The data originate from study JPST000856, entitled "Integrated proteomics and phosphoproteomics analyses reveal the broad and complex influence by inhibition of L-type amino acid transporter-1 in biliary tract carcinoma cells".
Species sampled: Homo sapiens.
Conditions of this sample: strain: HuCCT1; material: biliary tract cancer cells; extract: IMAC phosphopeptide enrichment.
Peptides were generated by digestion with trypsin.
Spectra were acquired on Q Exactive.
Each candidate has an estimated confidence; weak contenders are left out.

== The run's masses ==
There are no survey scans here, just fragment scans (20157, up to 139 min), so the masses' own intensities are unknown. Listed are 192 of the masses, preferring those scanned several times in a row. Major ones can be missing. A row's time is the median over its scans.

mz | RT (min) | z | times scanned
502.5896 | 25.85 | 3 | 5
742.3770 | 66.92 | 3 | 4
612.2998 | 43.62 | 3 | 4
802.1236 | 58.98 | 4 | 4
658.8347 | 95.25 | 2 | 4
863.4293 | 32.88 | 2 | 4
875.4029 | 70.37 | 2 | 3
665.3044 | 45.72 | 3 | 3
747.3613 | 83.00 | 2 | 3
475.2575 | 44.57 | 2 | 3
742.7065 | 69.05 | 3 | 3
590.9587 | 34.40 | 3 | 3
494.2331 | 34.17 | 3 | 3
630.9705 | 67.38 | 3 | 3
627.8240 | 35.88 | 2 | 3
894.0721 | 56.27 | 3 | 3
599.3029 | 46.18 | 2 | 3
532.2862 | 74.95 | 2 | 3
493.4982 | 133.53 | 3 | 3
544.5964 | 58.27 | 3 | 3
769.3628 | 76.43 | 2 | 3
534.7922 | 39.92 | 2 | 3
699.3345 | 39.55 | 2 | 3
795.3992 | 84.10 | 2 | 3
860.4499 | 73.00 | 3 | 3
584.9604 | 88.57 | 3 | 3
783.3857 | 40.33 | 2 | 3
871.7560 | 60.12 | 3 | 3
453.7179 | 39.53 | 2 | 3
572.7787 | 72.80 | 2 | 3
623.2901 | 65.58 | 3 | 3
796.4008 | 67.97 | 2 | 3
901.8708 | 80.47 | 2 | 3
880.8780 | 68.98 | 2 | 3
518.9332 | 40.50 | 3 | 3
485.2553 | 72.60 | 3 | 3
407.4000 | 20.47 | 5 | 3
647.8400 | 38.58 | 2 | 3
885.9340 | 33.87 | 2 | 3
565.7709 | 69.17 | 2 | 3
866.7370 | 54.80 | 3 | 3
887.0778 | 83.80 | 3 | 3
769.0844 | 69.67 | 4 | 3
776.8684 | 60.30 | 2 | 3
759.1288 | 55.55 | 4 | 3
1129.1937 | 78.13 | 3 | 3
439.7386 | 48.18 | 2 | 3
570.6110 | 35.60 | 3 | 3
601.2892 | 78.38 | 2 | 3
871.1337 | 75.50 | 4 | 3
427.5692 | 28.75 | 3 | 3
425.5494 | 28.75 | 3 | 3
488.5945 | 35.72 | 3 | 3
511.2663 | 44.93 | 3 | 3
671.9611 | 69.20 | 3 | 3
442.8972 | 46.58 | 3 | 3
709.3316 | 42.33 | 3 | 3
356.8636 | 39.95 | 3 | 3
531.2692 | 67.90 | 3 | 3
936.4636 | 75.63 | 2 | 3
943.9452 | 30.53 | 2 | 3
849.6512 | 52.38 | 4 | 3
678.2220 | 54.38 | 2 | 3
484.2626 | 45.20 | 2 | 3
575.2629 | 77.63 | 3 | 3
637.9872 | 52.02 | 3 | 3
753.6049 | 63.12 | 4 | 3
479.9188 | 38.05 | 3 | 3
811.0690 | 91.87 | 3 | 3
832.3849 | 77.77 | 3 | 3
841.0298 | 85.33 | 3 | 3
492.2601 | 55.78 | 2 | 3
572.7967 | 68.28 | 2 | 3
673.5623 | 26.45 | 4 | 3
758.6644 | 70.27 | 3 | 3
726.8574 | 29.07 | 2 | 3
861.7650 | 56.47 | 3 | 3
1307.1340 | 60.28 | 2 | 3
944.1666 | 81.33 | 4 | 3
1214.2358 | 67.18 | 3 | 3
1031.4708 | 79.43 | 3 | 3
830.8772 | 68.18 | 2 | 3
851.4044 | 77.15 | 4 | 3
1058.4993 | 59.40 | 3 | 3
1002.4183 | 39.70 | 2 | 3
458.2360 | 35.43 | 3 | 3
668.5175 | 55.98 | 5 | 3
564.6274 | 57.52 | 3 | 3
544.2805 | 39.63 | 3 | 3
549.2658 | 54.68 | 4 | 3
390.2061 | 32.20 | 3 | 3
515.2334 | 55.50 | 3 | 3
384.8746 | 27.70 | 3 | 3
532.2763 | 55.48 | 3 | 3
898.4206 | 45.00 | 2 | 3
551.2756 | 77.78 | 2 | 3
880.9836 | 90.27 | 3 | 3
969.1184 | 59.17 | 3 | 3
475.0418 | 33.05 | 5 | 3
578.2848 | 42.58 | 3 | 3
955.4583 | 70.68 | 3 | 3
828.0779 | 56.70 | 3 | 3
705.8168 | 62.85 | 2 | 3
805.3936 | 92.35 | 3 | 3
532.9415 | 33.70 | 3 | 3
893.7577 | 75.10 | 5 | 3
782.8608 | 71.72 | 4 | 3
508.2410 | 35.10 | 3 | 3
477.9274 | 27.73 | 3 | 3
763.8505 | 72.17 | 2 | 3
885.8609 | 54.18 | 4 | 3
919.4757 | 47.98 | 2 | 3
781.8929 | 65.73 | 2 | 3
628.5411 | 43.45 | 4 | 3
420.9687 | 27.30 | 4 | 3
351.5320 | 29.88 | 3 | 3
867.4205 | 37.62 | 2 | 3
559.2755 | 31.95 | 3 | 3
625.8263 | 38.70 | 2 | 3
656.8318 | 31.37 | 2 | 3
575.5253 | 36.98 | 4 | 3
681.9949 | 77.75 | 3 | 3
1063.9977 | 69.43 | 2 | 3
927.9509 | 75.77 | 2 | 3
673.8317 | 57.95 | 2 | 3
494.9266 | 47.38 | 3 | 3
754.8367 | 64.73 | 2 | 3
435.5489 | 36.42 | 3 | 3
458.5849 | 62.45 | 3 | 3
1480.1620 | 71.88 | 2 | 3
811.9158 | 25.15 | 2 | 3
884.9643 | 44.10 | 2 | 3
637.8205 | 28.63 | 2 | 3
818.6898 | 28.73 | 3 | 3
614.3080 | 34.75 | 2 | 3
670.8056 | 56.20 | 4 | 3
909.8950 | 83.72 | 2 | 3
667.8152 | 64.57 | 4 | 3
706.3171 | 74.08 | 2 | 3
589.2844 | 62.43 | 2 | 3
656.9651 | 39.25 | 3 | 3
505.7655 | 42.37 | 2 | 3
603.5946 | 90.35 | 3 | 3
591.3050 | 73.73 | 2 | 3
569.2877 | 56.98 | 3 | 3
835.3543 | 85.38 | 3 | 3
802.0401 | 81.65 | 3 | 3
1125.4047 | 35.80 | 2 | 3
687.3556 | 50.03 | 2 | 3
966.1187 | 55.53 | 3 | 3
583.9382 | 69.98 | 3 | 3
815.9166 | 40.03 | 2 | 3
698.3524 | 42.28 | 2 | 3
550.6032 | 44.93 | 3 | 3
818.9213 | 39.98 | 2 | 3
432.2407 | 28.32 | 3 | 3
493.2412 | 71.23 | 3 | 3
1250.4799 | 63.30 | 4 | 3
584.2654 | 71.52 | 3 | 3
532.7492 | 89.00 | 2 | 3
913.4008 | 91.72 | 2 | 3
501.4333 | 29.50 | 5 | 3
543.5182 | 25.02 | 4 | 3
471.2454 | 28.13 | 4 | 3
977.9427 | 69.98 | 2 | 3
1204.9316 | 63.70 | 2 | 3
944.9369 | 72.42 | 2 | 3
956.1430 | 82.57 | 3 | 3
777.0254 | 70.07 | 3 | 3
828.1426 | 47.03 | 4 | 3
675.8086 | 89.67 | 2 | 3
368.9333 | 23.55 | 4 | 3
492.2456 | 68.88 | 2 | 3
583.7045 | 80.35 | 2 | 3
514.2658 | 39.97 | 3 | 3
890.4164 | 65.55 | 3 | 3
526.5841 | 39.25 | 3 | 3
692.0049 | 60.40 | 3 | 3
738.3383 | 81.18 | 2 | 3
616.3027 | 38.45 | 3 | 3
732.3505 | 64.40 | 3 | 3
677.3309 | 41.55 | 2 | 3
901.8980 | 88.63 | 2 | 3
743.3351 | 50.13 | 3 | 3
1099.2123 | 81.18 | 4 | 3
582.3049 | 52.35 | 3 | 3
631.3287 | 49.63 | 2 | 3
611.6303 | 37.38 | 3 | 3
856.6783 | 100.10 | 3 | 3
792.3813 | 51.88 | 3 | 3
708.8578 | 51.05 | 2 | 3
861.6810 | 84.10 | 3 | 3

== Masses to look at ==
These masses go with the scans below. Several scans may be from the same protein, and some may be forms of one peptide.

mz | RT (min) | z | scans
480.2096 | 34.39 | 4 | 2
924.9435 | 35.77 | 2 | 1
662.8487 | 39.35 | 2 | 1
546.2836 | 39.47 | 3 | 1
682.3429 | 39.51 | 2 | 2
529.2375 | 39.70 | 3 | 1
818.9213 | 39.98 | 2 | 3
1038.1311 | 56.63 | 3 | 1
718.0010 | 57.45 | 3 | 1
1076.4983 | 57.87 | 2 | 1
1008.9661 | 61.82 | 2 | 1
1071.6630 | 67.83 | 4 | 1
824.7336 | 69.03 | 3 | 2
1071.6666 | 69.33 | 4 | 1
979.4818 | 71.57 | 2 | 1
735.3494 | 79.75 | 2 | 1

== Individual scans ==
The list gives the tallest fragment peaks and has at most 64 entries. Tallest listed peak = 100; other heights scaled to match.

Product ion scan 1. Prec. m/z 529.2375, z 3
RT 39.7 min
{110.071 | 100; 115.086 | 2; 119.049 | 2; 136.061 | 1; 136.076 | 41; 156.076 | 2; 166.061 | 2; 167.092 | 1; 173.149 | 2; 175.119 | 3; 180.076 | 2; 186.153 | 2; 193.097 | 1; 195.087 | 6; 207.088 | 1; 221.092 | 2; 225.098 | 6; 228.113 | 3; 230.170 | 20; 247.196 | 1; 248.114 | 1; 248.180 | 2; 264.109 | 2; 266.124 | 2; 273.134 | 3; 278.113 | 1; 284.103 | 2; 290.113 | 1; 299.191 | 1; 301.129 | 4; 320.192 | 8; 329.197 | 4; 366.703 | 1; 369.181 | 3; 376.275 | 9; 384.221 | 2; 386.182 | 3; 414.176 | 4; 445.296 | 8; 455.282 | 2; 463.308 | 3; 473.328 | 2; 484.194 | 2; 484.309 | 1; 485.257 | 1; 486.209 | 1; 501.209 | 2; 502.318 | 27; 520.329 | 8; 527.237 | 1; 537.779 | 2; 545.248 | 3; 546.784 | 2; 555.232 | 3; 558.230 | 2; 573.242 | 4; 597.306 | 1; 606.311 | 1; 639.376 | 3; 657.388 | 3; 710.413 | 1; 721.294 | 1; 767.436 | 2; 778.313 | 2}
Likeliest peptide: (+42.01)-AYHSGYGAHGS(+79.97)K(+229.16) 99%
Matched peaks:
110.07 → immonium H
136.08 → immonium Y
167.09 → HG-CO internal
193.10 → GY-CO internal
195.09 → HG internal
207.09 → HS-H2O internal
221.09 → GY internal
225.10 → HS internal
230.17 → intact tag
266.12 → GAH internal
273.13 → YH-CO internal
278.11 → GYG internal
301.13 → YH internal
320.19 → y4-H3PO4^2+
369.18 → y4^2+
376.28 → y1
384.22 → y6-H3PO4^2+
386.18 → a3
414.18 → b3
445.30 → y2-H3PO4
501.21 → b4
502.32 → y3-H3PO4
537.78 → y9-H3PO4^2+
558.23 → b5
606.31 → y10-H3PO4^2+
639.38 → y4-H3PO4
710.41 → y5-H3PO4
721.29 → b6
767.44 → y6-H3PO4
778.31 → b7

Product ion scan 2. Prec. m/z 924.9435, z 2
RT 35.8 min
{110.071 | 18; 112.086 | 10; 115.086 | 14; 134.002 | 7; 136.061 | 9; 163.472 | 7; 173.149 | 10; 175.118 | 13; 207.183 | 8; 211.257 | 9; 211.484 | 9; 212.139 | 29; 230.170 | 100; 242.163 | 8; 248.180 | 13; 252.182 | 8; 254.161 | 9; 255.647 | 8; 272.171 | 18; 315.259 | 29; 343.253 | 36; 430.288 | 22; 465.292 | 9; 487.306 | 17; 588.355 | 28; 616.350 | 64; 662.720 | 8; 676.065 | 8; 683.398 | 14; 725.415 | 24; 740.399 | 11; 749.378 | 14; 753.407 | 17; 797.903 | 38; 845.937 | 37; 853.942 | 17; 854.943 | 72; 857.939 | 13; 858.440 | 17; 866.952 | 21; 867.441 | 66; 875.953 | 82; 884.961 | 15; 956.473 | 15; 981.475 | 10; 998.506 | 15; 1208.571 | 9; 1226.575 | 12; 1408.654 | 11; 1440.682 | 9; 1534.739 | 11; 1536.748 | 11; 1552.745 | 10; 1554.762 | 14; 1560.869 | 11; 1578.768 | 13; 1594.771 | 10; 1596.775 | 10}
Likeliest peptide: (+229.16)-LSGEHSESST(+79.97)PRPR 50% / (+229.16)-LSGEHSESS(+79.97)TPRPR 20% / (+229.16)-LSGEHSES(+79.97)STPRPR 15% / (+229.16)-LSGEHS(+79.97)ESSTPRPR 10%
The site of the modification is ambiguous.
Matched peaks for the leading candidate:
110.07 → immonium H
112.09 → immonium R-NH3
175.12 → y1
230.17 → intact tag
254.16 → y2-H2O
272.17 → y2
315.26 → a1
343.25 → b1
430.29 → b2
487.31 → b3
588.36 → a4
616.35 → b4
725.42 → a5
753.41 → b5
875.95 → p-H3PO4^2+
998.51 → y9-H3PO4
1226.58 → b10-H3PO4
1408.65 → y13-H3PO4

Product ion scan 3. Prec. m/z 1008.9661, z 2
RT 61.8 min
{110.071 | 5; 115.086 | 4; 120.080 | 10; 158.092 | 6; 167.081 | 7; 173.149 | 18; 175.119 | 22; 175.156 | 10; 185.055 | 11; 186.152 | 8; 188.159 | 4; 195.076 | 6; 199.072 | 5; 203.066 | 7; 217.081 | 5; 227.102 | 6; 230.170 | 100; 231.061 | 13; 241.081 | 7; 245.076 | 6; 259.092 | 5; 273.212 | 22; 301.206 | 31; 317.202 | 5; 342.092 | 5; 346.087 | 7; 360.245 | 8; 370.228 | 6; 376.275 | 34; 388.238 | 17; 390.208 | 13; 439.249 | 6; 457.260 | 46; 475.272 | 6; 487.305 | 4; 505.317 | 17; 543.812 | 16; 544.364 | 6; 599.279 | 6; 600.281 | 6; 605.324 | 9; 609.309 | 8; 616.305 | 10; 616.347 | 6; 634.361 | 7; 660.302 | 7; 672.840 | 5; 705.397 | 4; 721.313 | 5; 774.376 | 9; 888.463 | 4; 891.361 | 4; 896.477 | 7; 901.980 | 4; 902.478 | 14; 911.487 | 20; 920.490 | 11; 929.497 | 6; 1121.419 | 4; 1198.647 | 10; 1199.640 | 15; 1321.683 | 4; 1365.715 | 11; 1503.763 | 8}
Likeliest peptide: (+229.16)-ASS(+79.97)PS(+79.97)PLTIGTPESQR 95%
Matched peaks:
158.09 → y1-NH3
175.12 → y1
230.17 → intact tag
273.21 → a1
301.21 → b1
360.25 → a2
370.23 → b2-H2O
388.24 → b2
390.21 → y3
457.26 → b3-H3PO4
599.28 → y5-NH3
616.31 → y5
721.31 → b5-H3PO4
774.38 → y7
1198.65 → y11

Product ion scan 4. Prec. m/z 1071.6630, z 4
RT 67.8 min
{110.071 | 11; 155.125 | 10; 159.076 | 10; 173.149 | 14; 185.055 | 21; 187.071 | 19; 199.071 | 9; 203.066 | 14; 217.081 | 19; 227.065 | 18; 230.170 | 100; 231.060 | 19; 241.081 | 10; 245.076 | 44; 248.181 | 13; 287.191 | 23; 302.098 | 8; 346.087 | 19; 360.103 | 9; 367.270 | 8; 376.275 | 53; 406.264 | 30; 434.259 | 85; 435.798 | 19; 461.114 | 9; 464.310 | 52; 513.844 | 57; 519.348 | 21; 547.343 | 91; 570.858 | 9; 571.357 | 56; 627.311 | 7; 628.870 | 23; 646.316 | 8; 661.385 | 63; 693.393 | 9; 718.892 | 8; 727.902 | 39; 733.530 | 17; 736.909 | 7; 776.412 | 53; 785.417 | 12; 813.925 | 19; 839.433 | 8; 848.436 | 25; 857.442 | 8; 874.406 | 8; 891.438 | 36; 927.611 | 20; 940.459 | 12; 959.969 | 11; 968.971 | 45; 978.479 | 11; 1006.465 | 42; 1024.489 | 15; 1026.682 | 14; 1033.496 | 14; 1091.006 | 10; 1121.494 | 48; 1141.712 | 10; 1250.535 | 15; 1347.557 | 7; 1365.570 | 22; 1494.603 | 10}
Likeliest peptide: (+229.16)-GFINDDDDEDEGEEDEGS(+79.97)DS(+79.97)GDS(+79.97)EDDVGHK(+229.16)K(+229.16) 85% / other 15%
Matched peaks:
110.07 → immonium H
159.08 → EG-CO internal
187.07 → EG internal
203.07 → DD-CO internal
217.08 → DE-CO internal
227.07 → DE-H2O internal
230.17 → intact tag
231.06 → DD internal
245.08 → DE internal
287.19 → b1
302.10 → DEG internal
346.09 → DDD internal
360.10 → DDE internal
367.27 → y2^2+
376.28 → y1
406.26 → a2
434.26 → b2
435.80 → y3^2+
461.11 → DDDD internal
464.31 → y4^2+
513.84 → y5^2+
519.35 → a3
547.34 → b3
571.36 → y6^2+
628.87 → y7^2+
661.39 → b4
693.39 → y8^2+
727.90 → y9-H3PO4^2+
733.53 → y2
776.41 → b5
785.42 → y10-H3PO4^2+
813.93 → y11-H3PO4^2+
874.41 → b6-NH3
891.44 → b6
927.61 → y4
1006.47 → b7
1026.68 → y5
1121.49 → b8
1141.71 → y6
1250.54 → b9
1347.56 → b10-H2O
1365.57 → b10
1494.60 → b11

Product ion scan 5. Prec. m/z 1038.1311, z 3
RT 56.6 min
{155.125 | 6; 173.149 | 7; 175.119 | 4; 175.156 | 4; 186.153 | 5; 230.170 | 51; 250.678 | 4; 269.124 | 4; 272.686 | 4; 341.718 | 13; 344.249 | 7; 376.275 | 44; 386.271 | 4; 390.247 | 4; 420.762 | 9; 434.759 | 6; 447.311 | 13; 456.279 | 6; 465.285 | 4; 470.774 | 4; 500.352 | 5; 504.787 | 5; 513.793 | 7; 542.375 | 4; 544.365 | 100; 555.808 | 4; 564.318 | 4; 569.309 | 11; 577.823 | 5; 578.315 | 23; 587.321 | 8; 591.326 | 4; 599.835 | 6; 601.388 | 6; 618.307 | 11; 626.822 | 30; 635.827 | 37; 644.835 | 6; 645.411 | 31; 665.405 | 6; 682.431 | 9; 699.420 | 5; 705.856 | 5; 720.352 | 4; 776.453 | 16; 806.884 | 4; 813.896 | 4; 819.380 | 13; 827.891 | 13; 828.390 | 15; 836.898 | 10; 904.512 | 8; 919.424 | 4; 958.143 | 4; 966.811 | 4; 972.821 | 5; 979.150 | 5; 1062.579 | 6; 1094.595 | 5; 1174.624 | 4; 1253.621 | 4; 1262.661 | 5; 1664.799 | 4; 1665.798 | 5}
Likeliest peptide: (+229.16)-RRAS(+79.97)WASENGET(+79.97)DAEGTQMTPAK(+229.16) at M+1 95%
Matched peaks:
230.17 → intact tag
272.69 → y3^2+
341.72 → b4-H3PO4^2+
376.28 → y1
386.27 → b1
434.76 → b5-H3PO4^2+
447.31 → y2
513.79 → b7-H3PO4^2+
542.38 → b2
544.37 → y3
578.32 → b8-H3PO4^2+
645.41 → y4
682.43 → b4-H3PO4
776.45 → y5
904.51 → y6
1062.58 → y8
1262.66 → y10

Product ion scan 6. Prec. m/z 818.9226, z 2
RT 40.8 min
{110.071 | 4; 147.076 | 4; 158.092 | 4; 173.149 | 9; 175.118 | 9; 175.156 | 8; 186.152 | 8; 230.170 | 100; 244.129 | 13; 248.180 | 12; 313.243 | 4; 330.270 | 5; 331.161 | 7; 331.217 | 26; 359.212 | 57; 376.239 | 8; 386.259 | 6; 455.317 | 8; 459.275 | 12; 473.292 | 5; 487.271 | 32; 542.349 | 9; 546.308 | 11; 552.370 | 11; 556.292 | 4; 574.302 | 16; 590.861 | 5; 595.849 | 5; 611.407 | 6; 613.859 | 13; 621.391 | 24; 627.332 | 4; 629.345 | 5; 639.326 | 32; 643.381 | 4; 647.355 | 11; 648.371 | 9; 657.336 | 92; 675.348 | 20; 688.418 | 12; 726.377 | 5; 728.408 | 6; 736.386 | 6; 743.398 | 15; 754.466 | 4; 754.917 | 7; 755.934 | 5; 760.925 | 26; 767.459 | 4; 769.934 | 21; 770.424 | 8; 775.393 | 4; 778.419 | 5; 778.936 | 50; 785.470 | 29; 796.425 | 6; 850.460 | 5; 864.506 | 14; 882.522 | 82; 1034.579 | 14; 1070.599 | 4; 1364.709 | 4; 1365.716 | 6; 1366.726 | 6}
Likeliest peptide: (+229.16)-EQST(+79.97)PPK(+229.16)SPQ 95%
Matched peaks:
147.08 → y1
230.17 → intact tag
244.13 → y2
331.16 → y3
331.22 → a1
359.21 → b1
455.32 → PK(+229.16) internal
459.28 → a2
487.27 → b2
542.35 → PK(+229.16)S internal
546.31 → a3
552.37 → PPK(+229.16) internal
556.29 → b3-H2O
574.30 → b3
648.37 → b8-H3PO4^2+
657.34 → b4-H3PO4
688.42 → y4
767.46 → y5-H2O
769.93 → p-H3PO4^2+
785.47 → y5
864.51 → y6-H2O
882.52 → y6

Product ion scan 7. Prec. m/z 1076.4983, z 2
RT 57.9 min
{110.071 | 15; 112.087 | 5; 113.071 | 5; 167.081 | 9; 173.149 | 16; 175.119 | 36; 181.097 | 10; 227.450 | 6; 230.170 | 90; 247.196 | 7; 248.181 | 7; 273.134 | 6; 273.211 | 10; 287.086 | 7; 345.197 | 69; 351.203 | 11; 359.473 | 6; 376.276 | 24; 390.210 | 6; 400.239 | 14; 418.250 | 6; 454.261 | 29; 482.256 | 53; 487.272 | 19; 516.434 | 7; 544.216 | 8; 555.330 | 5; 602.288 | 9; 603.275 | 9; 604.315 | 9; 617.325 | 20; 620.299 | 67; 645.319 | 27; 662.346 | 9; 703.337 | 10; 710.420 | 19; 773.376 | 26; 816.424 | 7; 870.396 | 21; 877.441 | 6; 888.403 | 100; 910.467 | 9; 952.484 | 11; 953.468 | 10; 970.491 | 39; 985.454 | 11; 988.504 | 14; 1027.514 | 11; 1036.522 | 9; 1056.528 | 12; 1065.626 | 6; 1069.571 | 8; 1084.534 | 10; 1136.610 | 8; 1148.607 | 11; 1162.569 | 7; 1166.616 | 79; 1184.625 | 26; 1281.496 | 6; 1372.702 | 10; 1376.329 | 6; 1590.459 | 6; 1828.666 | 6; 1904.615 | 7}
Likeliest peptide: (+229.16)-DHYQDPVPGIT(+79.97)PSSSSR 98%
Matched peaks:
110.07 → immonium H
112.09 → immonium R-NH3
175.12 → y1
230.17 → intact tag
345.20 → b1
351.20 → PVPG internal
454.26 → a2
482.26 → b2
544.22 → HYQD internal
602.29 → y6-H2O
603.28 → y6-NH3
617.33 → a3
620.30 → y6
645.32 → b3
703.34 → y7-H3PO4
773.38 → b4
816.42 → y8-H3PO4
870.40 → b5-H2O
888.40 → b5
970.49 → y10-H3PO4
985.45 → b6
1027.51 → p-H3PO4^2+
1056.53 → a7
1069.57 → y11-H3PO4
1084.53 → b7
1166.62 → y12-H3PO4

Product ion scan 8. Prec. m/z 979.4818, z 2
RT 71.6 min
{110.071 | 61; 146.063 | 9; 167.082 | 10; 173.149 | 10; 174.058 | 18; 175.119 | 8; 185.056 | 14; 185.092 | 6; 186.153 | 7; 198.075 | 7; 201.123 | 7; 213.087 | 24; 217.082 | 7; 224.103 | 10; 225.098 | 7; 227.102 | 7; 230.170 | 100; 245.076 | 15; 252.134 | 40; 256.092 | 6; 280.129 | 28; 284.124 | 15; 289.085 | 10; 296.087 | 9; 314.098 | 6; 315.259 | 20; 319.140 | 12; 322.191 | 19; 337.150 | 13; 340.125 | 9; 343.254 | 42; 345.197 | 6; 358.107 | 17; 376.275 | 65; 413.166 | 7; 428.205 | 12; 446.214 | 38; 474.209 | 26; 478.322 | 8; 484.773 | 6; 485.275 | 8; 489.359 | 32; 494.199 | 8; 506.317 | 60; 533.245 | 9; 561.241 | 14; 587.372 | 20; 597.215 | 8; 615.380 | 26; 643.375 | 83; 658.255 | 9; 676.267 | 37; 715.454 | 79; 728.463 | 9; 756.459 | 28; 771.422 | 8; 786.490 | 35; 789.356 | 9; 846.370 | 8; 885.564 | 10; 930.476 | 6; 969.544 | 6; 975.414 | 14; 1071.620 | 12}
Likeliest peptide: (+42.01)-AS(+79.97)PGHSDLGEVAPEIK(+229.16) 98%
Matched peaks:
110.07 → immonium H
230.17 → intact tag
280.13 → b3-H3PO4
337.15 → b4-H3PO4
340.13 → HSD internal
376.28 → y1
474.21 → b5-H3PO4
489.36 → y2
494.20 → PGHSD internal
561.24 → b6-H3PO4
676.27 → b7-H3PO4
715.45 → y4
786.49 → y5
789.36 → b8-H3PO4
846.37 → b9-H3PO4
885.56 → y6
975.41 → b10-H3PO4
1071.62 → y8

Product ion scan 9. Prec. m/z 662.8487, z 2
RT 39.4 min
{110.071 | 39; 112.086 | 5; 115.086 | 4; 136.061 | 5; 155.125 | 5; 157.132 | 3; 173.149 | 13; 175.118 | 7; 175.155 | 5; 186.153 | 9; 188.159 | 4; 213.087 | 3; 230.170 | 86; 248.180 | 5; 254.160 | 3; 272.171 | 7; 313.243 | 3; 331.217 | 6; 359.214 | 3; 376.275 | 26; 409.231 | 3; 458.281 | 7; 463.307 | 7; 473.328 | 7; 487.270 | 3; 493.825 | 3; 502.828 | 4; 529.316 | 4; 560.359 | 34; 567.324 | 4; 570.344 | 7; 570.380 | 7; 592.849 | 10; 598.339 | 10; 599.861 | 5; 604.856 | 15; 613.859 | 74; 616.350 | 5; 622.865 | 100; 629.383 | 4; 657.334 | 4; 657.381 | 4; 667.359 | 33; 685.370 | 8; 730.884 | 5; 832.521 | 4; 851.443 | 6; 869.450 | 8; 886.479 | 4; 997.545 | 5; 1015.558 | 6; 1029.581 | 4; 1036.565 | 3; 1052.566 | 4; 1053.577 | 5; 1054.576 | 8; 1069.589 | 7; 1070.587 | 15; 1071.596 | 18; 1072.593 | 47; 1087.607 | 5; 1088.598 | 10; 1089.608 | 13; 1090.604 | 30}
Relative to scan 6, the neutral mass is about 312.15 Da lighter. Recurring here: scan 6's b1 and b2. Moved by the same mass: that scan's y4 to 376.28 (y1 here), y5 to 473.33 (y2 here), y6 to 570.38 (y3 here).
Likeliest peptide: (+229.16)-EQST(+79.97)PPK(+229.16) 70% / (+229.16)-EQS(+79.97)TPPK(+229.16) 25%
The site of the modification is ambiguous.
Matched peaks for the leading candidate:
230.17 → intact tag
331.22 → a1
359.21 → b1
376.28 → y1
473.33 → y2
487.27 → b2
570.38 → y3
613.86 → p-H3PO4^2+
657.33 → b4-H3PO4
851.44 → b6-H3PO4

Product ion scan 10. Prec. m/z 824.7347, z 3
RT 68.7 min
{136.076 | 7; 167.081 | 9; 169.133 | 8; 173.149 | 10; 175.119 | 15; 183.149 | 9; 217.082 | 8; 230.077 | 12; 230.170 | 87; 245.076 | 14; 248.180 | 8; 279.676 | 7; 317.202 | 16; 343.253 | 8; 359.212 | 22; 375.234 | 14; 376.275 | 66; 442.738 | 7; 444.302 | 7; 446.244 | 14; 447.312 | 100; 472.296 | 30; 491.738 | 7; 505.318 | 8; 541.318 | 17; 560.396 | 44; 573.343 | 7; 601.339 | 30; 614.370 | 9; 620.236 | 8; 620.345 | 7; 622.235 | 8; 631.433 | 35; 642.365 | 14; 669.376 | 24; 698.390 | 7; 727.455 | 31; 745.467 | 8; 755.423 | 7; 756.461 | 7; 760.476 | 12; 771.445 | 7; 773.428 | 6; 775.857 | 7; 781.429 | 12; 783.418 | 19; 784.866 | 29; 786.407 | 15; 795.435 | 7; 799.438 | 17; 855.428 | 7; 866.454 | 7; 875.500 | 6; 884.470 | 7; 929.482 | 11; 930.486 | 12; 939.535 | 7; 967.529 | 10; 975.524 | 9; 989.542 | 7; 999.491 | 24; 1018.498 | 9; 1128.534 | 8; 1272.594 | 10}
Likeliest peptide: (+229.16)-ELS(+79.97)QNTDESGLNDEAIAK(+229.16) 95%
Matched peaks:
217.08 → TD internal
230.08 → ND internal
230.17 → intact tag
245.08 → DE internal
359.21 → b1
376.28 → y1
444.30 → a2
447.31 → y2
472.30 → b2
541.32 → b3-H3PO4
560.40 → y3
631.43 → y4
669.38 → b4-H3PO4
760.48 → y5
783.42 → b5-H3PO4
875.50 → y6
884.47 → b6-H3PO4
989.54 → y7
999.49 → b7-H3PO4
1128.53 → b8-H3PO4
1272.59 → b10-H3PO4

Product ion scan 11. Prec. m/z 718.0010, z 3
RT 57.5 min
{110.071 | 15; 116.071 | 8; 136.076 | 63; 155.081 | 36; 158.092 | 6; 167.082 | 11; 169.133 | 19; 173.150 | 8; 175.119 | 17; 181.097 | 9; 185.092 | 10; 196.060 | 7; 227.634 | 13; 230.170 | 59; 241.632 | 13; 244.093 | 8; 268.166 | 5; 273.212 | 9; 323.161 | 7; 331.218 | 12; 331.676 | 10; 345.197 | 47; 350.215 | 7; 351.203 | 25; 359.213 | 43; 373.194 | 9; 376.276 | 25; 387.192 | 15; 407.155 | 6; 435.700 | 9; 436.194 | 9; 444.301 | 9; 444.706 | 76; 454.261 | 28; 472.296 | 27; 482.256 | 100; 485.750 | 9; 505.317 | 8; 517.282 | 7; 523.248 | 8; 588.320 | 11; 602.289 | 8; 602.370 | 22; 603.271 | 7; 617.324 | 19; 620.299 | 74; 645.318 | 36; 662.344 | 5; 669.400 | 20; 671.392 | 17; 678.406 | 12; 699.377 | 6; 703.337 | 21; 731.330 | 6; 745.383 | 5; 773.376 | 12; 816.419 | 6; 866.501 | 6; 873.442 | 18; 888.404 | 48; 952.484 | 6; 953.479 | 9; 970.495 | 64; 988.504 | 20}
Same neutral mass as scan 7, in a different charge state and at about the same time. The peaks in common include scan 7's b1, b2, b3, b4, b5, y1 and y6.
Likeliest peptide: (+229.16)-DHYQDPVPGIT(+79.97)PSSSSR 99%
Matched peaks:
110.07 → immonium H
136.08 → immonium Y
155.08 → PG internal
158.09 → y1-NH3
167.08 → PS-H2O internal
175.12 → y1
185.09 → PS internal
230.17 → intact tag
241.63 → b2^2+
244.09 → QD internal
268.17 → PGI internal
323.16 → b3^2+
345.20 → b1
351.20 → PVPG internal
387.19 → b4^2+
407.16 → YQD internal
435.70 → b5-H2O^2+
436.19 → b5-NH3^2+
444.71 → b5^2+
454.26 → a2
482.26 → b2
485.75 → y10-H3PO4^2+
523.25 → y5
602.29 → y6-H2O
603.27 → y6-NH3
617.32 → a3
620.30 → y6
645.32 → b3
703.34 → y7-H3PO4
745.38 → a4
773.38 → b4
816.42 → y8-H3PO4
873.44 → y9-H3PO4
888.40 → b5
970.50 → y10-H3PO4

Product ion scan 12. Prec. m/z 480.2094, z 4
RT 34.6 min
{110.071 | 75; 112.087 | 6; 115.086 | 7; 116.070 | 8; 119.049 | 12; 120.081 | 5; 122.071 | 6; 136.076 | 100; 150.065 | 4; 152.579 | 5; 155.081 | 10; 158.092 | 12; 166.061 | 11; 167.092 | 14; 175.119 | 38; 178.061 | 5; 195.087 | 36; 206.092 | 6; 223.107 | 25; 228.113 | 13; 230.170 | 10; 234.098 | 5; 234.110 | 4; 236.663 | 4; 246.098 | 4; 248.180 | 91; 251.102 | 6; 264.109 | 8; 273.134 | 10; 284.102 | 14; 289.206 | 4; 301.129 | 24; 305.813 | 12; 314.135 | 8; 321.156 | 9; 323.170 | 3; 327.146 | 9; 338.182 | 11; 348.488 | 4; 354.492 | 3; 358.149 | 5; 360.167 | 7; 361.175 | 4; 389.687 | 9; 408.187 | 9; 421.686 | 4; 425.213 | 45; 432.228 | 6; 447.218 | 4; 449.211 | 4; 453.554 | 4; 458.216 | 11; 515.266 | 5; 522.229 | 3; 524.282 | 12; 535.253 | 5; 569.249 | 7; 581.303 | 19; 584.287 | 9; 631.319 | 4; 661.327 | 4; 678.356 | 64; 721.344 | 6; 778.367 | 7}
Likeliest peptide: (+229.16)-Y(+79.97)HGHSM(+15.99)SDPGVSYR 30% / (+229.16)-YHGHS(+79.97)M(+15.99)SDPGVSYR 30% / (+229.16)-YHGHSM(+15.99)S(+79.97)DPGVSYR 30%
The site of the modification is ambiguous.
Matched peaks for the leading candidate:
110.07 → immonium H
112.09 → immonium R-NH3
136.08 → immonium Y
155.08 → PG internal
158.09 → y1-NH3
167.09 → HG-CO internal
175.12 → y1
195.09 → HG internal
223.11 → SY-CO internal
230.17 → intact tag
251.10 → SY internal
321.16 → y2-NH3
338.18 → y2
408.19 → y3-NH3
425.21 → y3
524.28 → y4
581.30 → y5
661.33 → y6-NH3
678.36 → y6

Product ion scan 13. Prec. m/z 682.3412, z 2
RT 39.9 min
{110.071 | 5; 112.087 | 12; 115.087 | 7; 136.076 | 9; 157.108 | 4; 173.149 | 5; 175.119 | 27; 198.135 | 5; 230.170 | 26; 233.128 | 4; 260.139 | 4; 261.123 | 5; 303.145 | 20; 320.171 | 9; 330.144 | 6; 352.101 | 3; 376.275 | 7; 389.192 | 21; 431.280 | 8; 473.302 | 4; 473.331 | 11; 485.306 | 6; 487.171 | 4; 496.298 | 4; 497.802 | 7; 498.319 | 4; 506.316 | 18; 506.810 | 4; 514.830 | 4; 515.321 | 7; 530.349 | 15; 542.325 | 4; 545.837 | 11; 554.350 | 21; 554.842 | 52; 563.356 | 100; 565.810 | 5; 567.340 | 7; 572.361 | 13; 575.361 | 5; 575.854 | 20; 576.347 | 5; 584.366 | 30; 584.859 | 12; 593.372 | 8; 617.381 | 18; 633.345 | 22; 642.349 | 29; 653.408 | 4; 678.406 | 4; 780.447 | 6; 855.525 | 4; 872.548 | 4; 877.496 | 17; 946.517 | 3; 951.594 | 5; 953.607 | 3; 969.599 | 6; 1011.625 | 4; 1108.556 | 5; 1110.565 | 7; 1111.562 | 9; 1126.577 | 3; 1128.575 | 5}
Likeliest peptide: unidentified

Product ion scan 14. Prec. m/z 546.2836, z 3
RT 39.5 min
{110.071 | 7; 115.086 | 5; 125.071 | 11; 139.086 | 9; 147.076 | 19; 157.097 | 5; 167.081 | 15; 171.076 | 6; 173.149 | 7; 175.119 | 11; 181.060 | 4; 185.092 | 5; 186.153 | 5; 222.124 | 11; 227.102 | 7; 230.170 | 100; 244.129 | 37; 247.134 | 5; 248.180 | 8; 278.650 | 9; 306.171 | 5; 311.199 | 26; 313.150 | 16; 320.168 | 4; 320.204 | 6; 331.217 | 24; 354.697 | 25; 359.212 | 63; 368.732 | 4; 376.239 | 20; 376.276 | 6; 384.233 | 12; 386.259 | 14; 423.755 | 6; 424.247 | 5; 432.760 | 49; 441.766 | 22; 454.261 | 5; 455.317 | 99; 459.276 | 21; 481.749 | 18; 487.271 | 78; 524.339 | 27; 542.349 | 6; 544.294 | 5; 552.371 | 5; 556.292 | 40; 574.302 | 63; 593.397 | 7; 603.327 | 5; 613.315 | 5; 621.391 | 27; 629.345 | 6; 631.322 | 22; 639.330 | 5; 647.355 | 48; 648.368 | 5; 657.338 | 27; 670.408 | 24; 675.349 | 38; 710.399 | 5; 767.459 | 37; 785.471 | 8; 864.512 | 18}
The same neutral mass as scan 6, at another charge. A modification may sit on another residue here, which would move the fragments between the two sites. Shared peaks include scan 6's b1, b2, b3, y1 and y2.
Likeliest peptide: (+229.16)-EQSTPPK(+229.16)S(+79.97)PQ 99%
Matched peaks:
147.08 → y1
227.10 → y2-NH3
230.17 → intact tag
244.13 → y2
313.15 → y3-H3PO4
331.22 → a1
359.21 → b1
384.23 → y5-H3PO4^2+
432.76 → y6-H3PO4^2+
455.32 → PK(+229.16) internal
459.28 → a2
481.75 → y6^2+
487.27 → b2
552.37 → PPK(+229.16) internal
556.29 → b3-H2O
574.30 → b3
647.36 → a4
648.37 → b8-H3PO4^2+
657.34 → b4-H2O
670.41 → y4-H3PO4
675.35 → b4
767.46 → y5-H3PO4
864.51 → y6-H3PO4

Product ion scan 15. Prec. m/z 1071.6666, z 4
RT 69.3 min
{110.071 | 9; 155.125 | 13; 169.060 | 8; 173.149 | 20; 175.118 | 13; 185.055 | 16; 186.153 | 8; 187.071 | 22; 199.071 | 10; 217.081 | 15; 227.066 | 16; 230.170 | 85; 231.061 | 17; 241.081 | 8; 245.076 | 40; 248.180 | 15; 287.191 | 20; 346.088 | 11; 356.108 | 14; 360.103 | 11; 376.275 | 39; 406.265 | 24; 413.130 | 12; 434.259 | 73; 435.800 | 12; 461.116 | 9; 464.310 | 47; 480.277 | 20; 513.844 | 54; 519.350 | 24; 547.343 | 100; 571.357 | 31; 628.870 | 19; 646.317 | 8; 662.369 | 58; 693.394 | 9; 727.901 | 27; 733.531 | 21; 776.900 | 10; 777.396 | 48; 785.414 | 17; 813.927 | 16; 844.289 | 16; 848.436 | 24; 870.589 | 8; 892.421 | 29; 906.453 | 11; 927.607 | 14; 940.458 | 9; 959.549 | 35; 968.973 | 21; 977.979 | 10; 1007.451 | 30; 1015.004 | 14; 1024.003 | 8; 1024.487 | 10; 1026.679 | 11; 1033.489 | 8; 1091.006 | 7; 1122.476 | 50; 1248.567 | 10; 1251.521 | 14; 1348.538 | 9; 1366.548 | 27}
Likeliest peptide: (+229.16)-GFINDDDDEDEGEEDEGS(+79.97)DS(+79.97)GDS(+79.97)EDDVGHK(+229.16)K(+229.16) 25% / other 75%
Matched peaks:
110.07 → immonium H
169.06 → EG-H2O internal
187.07 → EG internal
217.08 → DE-CO internal
227.07 → DE-H2O internal
230.17 → intact tag
231.06 → DD internal
245.08 → DE internal
287.19 → b1
346.09 → DDD internal
360.10 → DDE internal
376.28 → y1
406.27 → a2
434.26 → b2
435.80 → y3^2+
461.12 → DDDD internal
464.31 → y4^2+
513.84 → y5^2+
519.35 → a3
547.34 → b3
571.36 → y6^2+
628.87 → y7^2+
693.39 → y8^2+
727.90 → y9-H3PO4^2+
733.53 → y2
785.41 → y10-H3PO4^2+
813.93 → y11-H3PO4^2+
870.59 → y3
927.61 → y4
1026.68 → y5
1348.54 → b10-NH3

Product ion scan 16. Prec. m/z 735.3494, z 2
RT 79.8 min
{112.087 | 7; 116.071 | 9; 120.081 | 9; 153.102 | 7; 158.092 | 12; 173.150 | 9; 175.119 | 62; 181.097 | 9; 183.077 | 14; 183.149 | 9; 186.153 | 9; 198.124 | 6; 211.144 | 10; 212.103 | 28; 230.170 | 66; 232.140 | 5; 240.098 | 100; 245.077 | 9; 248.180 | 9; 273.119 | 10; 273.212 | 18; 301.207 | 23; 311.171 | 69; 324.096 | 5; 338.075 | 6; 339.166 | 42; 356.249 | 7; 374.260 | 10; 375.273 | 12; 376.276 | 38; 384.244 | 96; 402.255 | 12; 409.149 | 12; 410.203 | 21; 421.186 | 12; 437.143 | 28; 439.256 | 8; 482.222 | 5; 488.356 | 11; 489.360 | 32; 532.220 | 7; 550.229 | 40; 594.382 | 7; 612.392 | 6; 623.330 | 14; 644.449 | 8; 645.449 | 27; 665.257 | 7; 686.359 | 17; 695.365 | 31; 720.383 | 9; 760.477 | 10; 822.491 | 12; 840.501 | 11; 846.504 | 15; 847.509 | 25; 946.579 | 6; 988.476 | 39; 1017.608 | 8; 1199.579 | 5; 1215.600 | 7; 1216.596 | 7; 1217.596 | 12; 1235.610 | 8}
Likeliest peptide: (+229.16)-AT(+79.97)PLLDEMDR 99%
Matched peaks:
112.09 → immonium R-NH3
158.09 → y1-NH3
175.12 → y1
230.17 → intact tag
273.12 → y2-NH3
273.21 → a1
301.21 → b1
384.24 → b2-H3PO4
421.19 → y3
439.26 → PLLD internal
482.22 → b2
532.22 → y4-H2O
550.23 → y4
594.38 → b4-H3PO4
665.26 → y5
686.36 → p-H3PO4^2+
822.49 → b6-H3PO4
988.48 → y8

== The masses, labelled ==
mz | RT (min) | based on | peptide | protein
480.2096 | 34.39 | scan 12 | (+229.16)-Y(+79.97)HGHSM(+15.99)SDPGVSYR (site uncertain) | PDHA1 (or a close relative)
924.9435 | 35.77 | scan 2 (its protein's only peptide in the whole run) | (+229.16)-LSGEHSESST(+79.97)PRPR (site uncertain) | POGZ (rests on one peptide)
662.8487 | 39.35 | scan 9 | (+229.16)-EQST(+79.97)PPK(+229.16) (site uncertain) | LARP4B
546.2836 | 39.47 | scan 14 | (+229.16)-EQSTPPK(+229.16)S(+79.97)PQ | LARP4B
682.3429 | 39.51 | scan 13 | not assigned | -
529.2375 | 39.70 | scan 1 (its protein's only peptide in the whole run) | (+42.01)-AYHSGYGAHGS(+79.97)K(+229.16) | YIF1A (rests on one peptide)
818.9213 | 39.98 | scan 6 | (+229.16)-EQST(+79.97)PPK(+229.16)SPQ | LARP4B
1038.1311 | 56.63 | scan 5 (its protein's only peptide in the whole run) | (+229.16)-RRAS(+79.97)WASENGET(+79.97)DAEGTQMTPAK(+229.16) at M+1 | GTF3C1 (rests on one peptide)
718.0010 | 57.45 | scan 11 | (+229.16)-DHYQDPVPGIT(+79.97)PSSSSR | SUPT6H
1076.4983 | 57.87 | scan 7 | (+229.16)-DHYQDPVPGIT(+79.97)PSSSSR | SUPT6H
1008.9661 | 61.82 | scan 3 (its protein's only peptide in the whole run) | (+229.16)-ASS(+79.97)PS(+79.97)PLTIGTPESQR | DCP1A (rests on one peptide)
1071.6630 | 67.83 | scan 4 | (+229.16)-GFINDDDDEDEGEEDEGS(+79.97)DS(+79.97)GDS(+79.97)EDDVGHK(+229.16)K(+229.16) | SUPT6H
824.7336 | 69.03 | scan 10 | (+229.16)-ELS(+79.97)QNTDESGLNDEAIAK(+229.16) | RFC1
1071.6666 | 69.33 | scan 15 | (+229.16)-GFINDDDDEDEGEEDEGS(+79.97)DS(+79.97)GDS(+79.97)EDDVGHK(+229.16)K(+229.16) (only a guess) | SUPT6H, if the peptide is right
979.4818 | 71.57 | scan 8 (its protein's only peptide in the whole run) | (+42.01)-AS(+79.97)PGHSDLGEVAPEIK(+229.16) | URGCP (rests on one peptide)
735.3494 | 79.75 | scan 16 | (+229.16)-AT(+79.97)PLLDEMDR | SUPT6H

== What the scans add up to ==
- Scans 4, 7, 11 and 16: 3 peptides of Transcription elongation factor SPT6 (SUPT6H, Q7KZ85). These scans cover residues 56-86, 1513-1529 and 1717-1726 of its 1726 residues. Scan 15 may belong here too.
- Scans 6, 9 and 14: 2 peptides of La-related protein 4B (LARP4B, Q92615). These scans cover residues 729-738 of its 738 residues.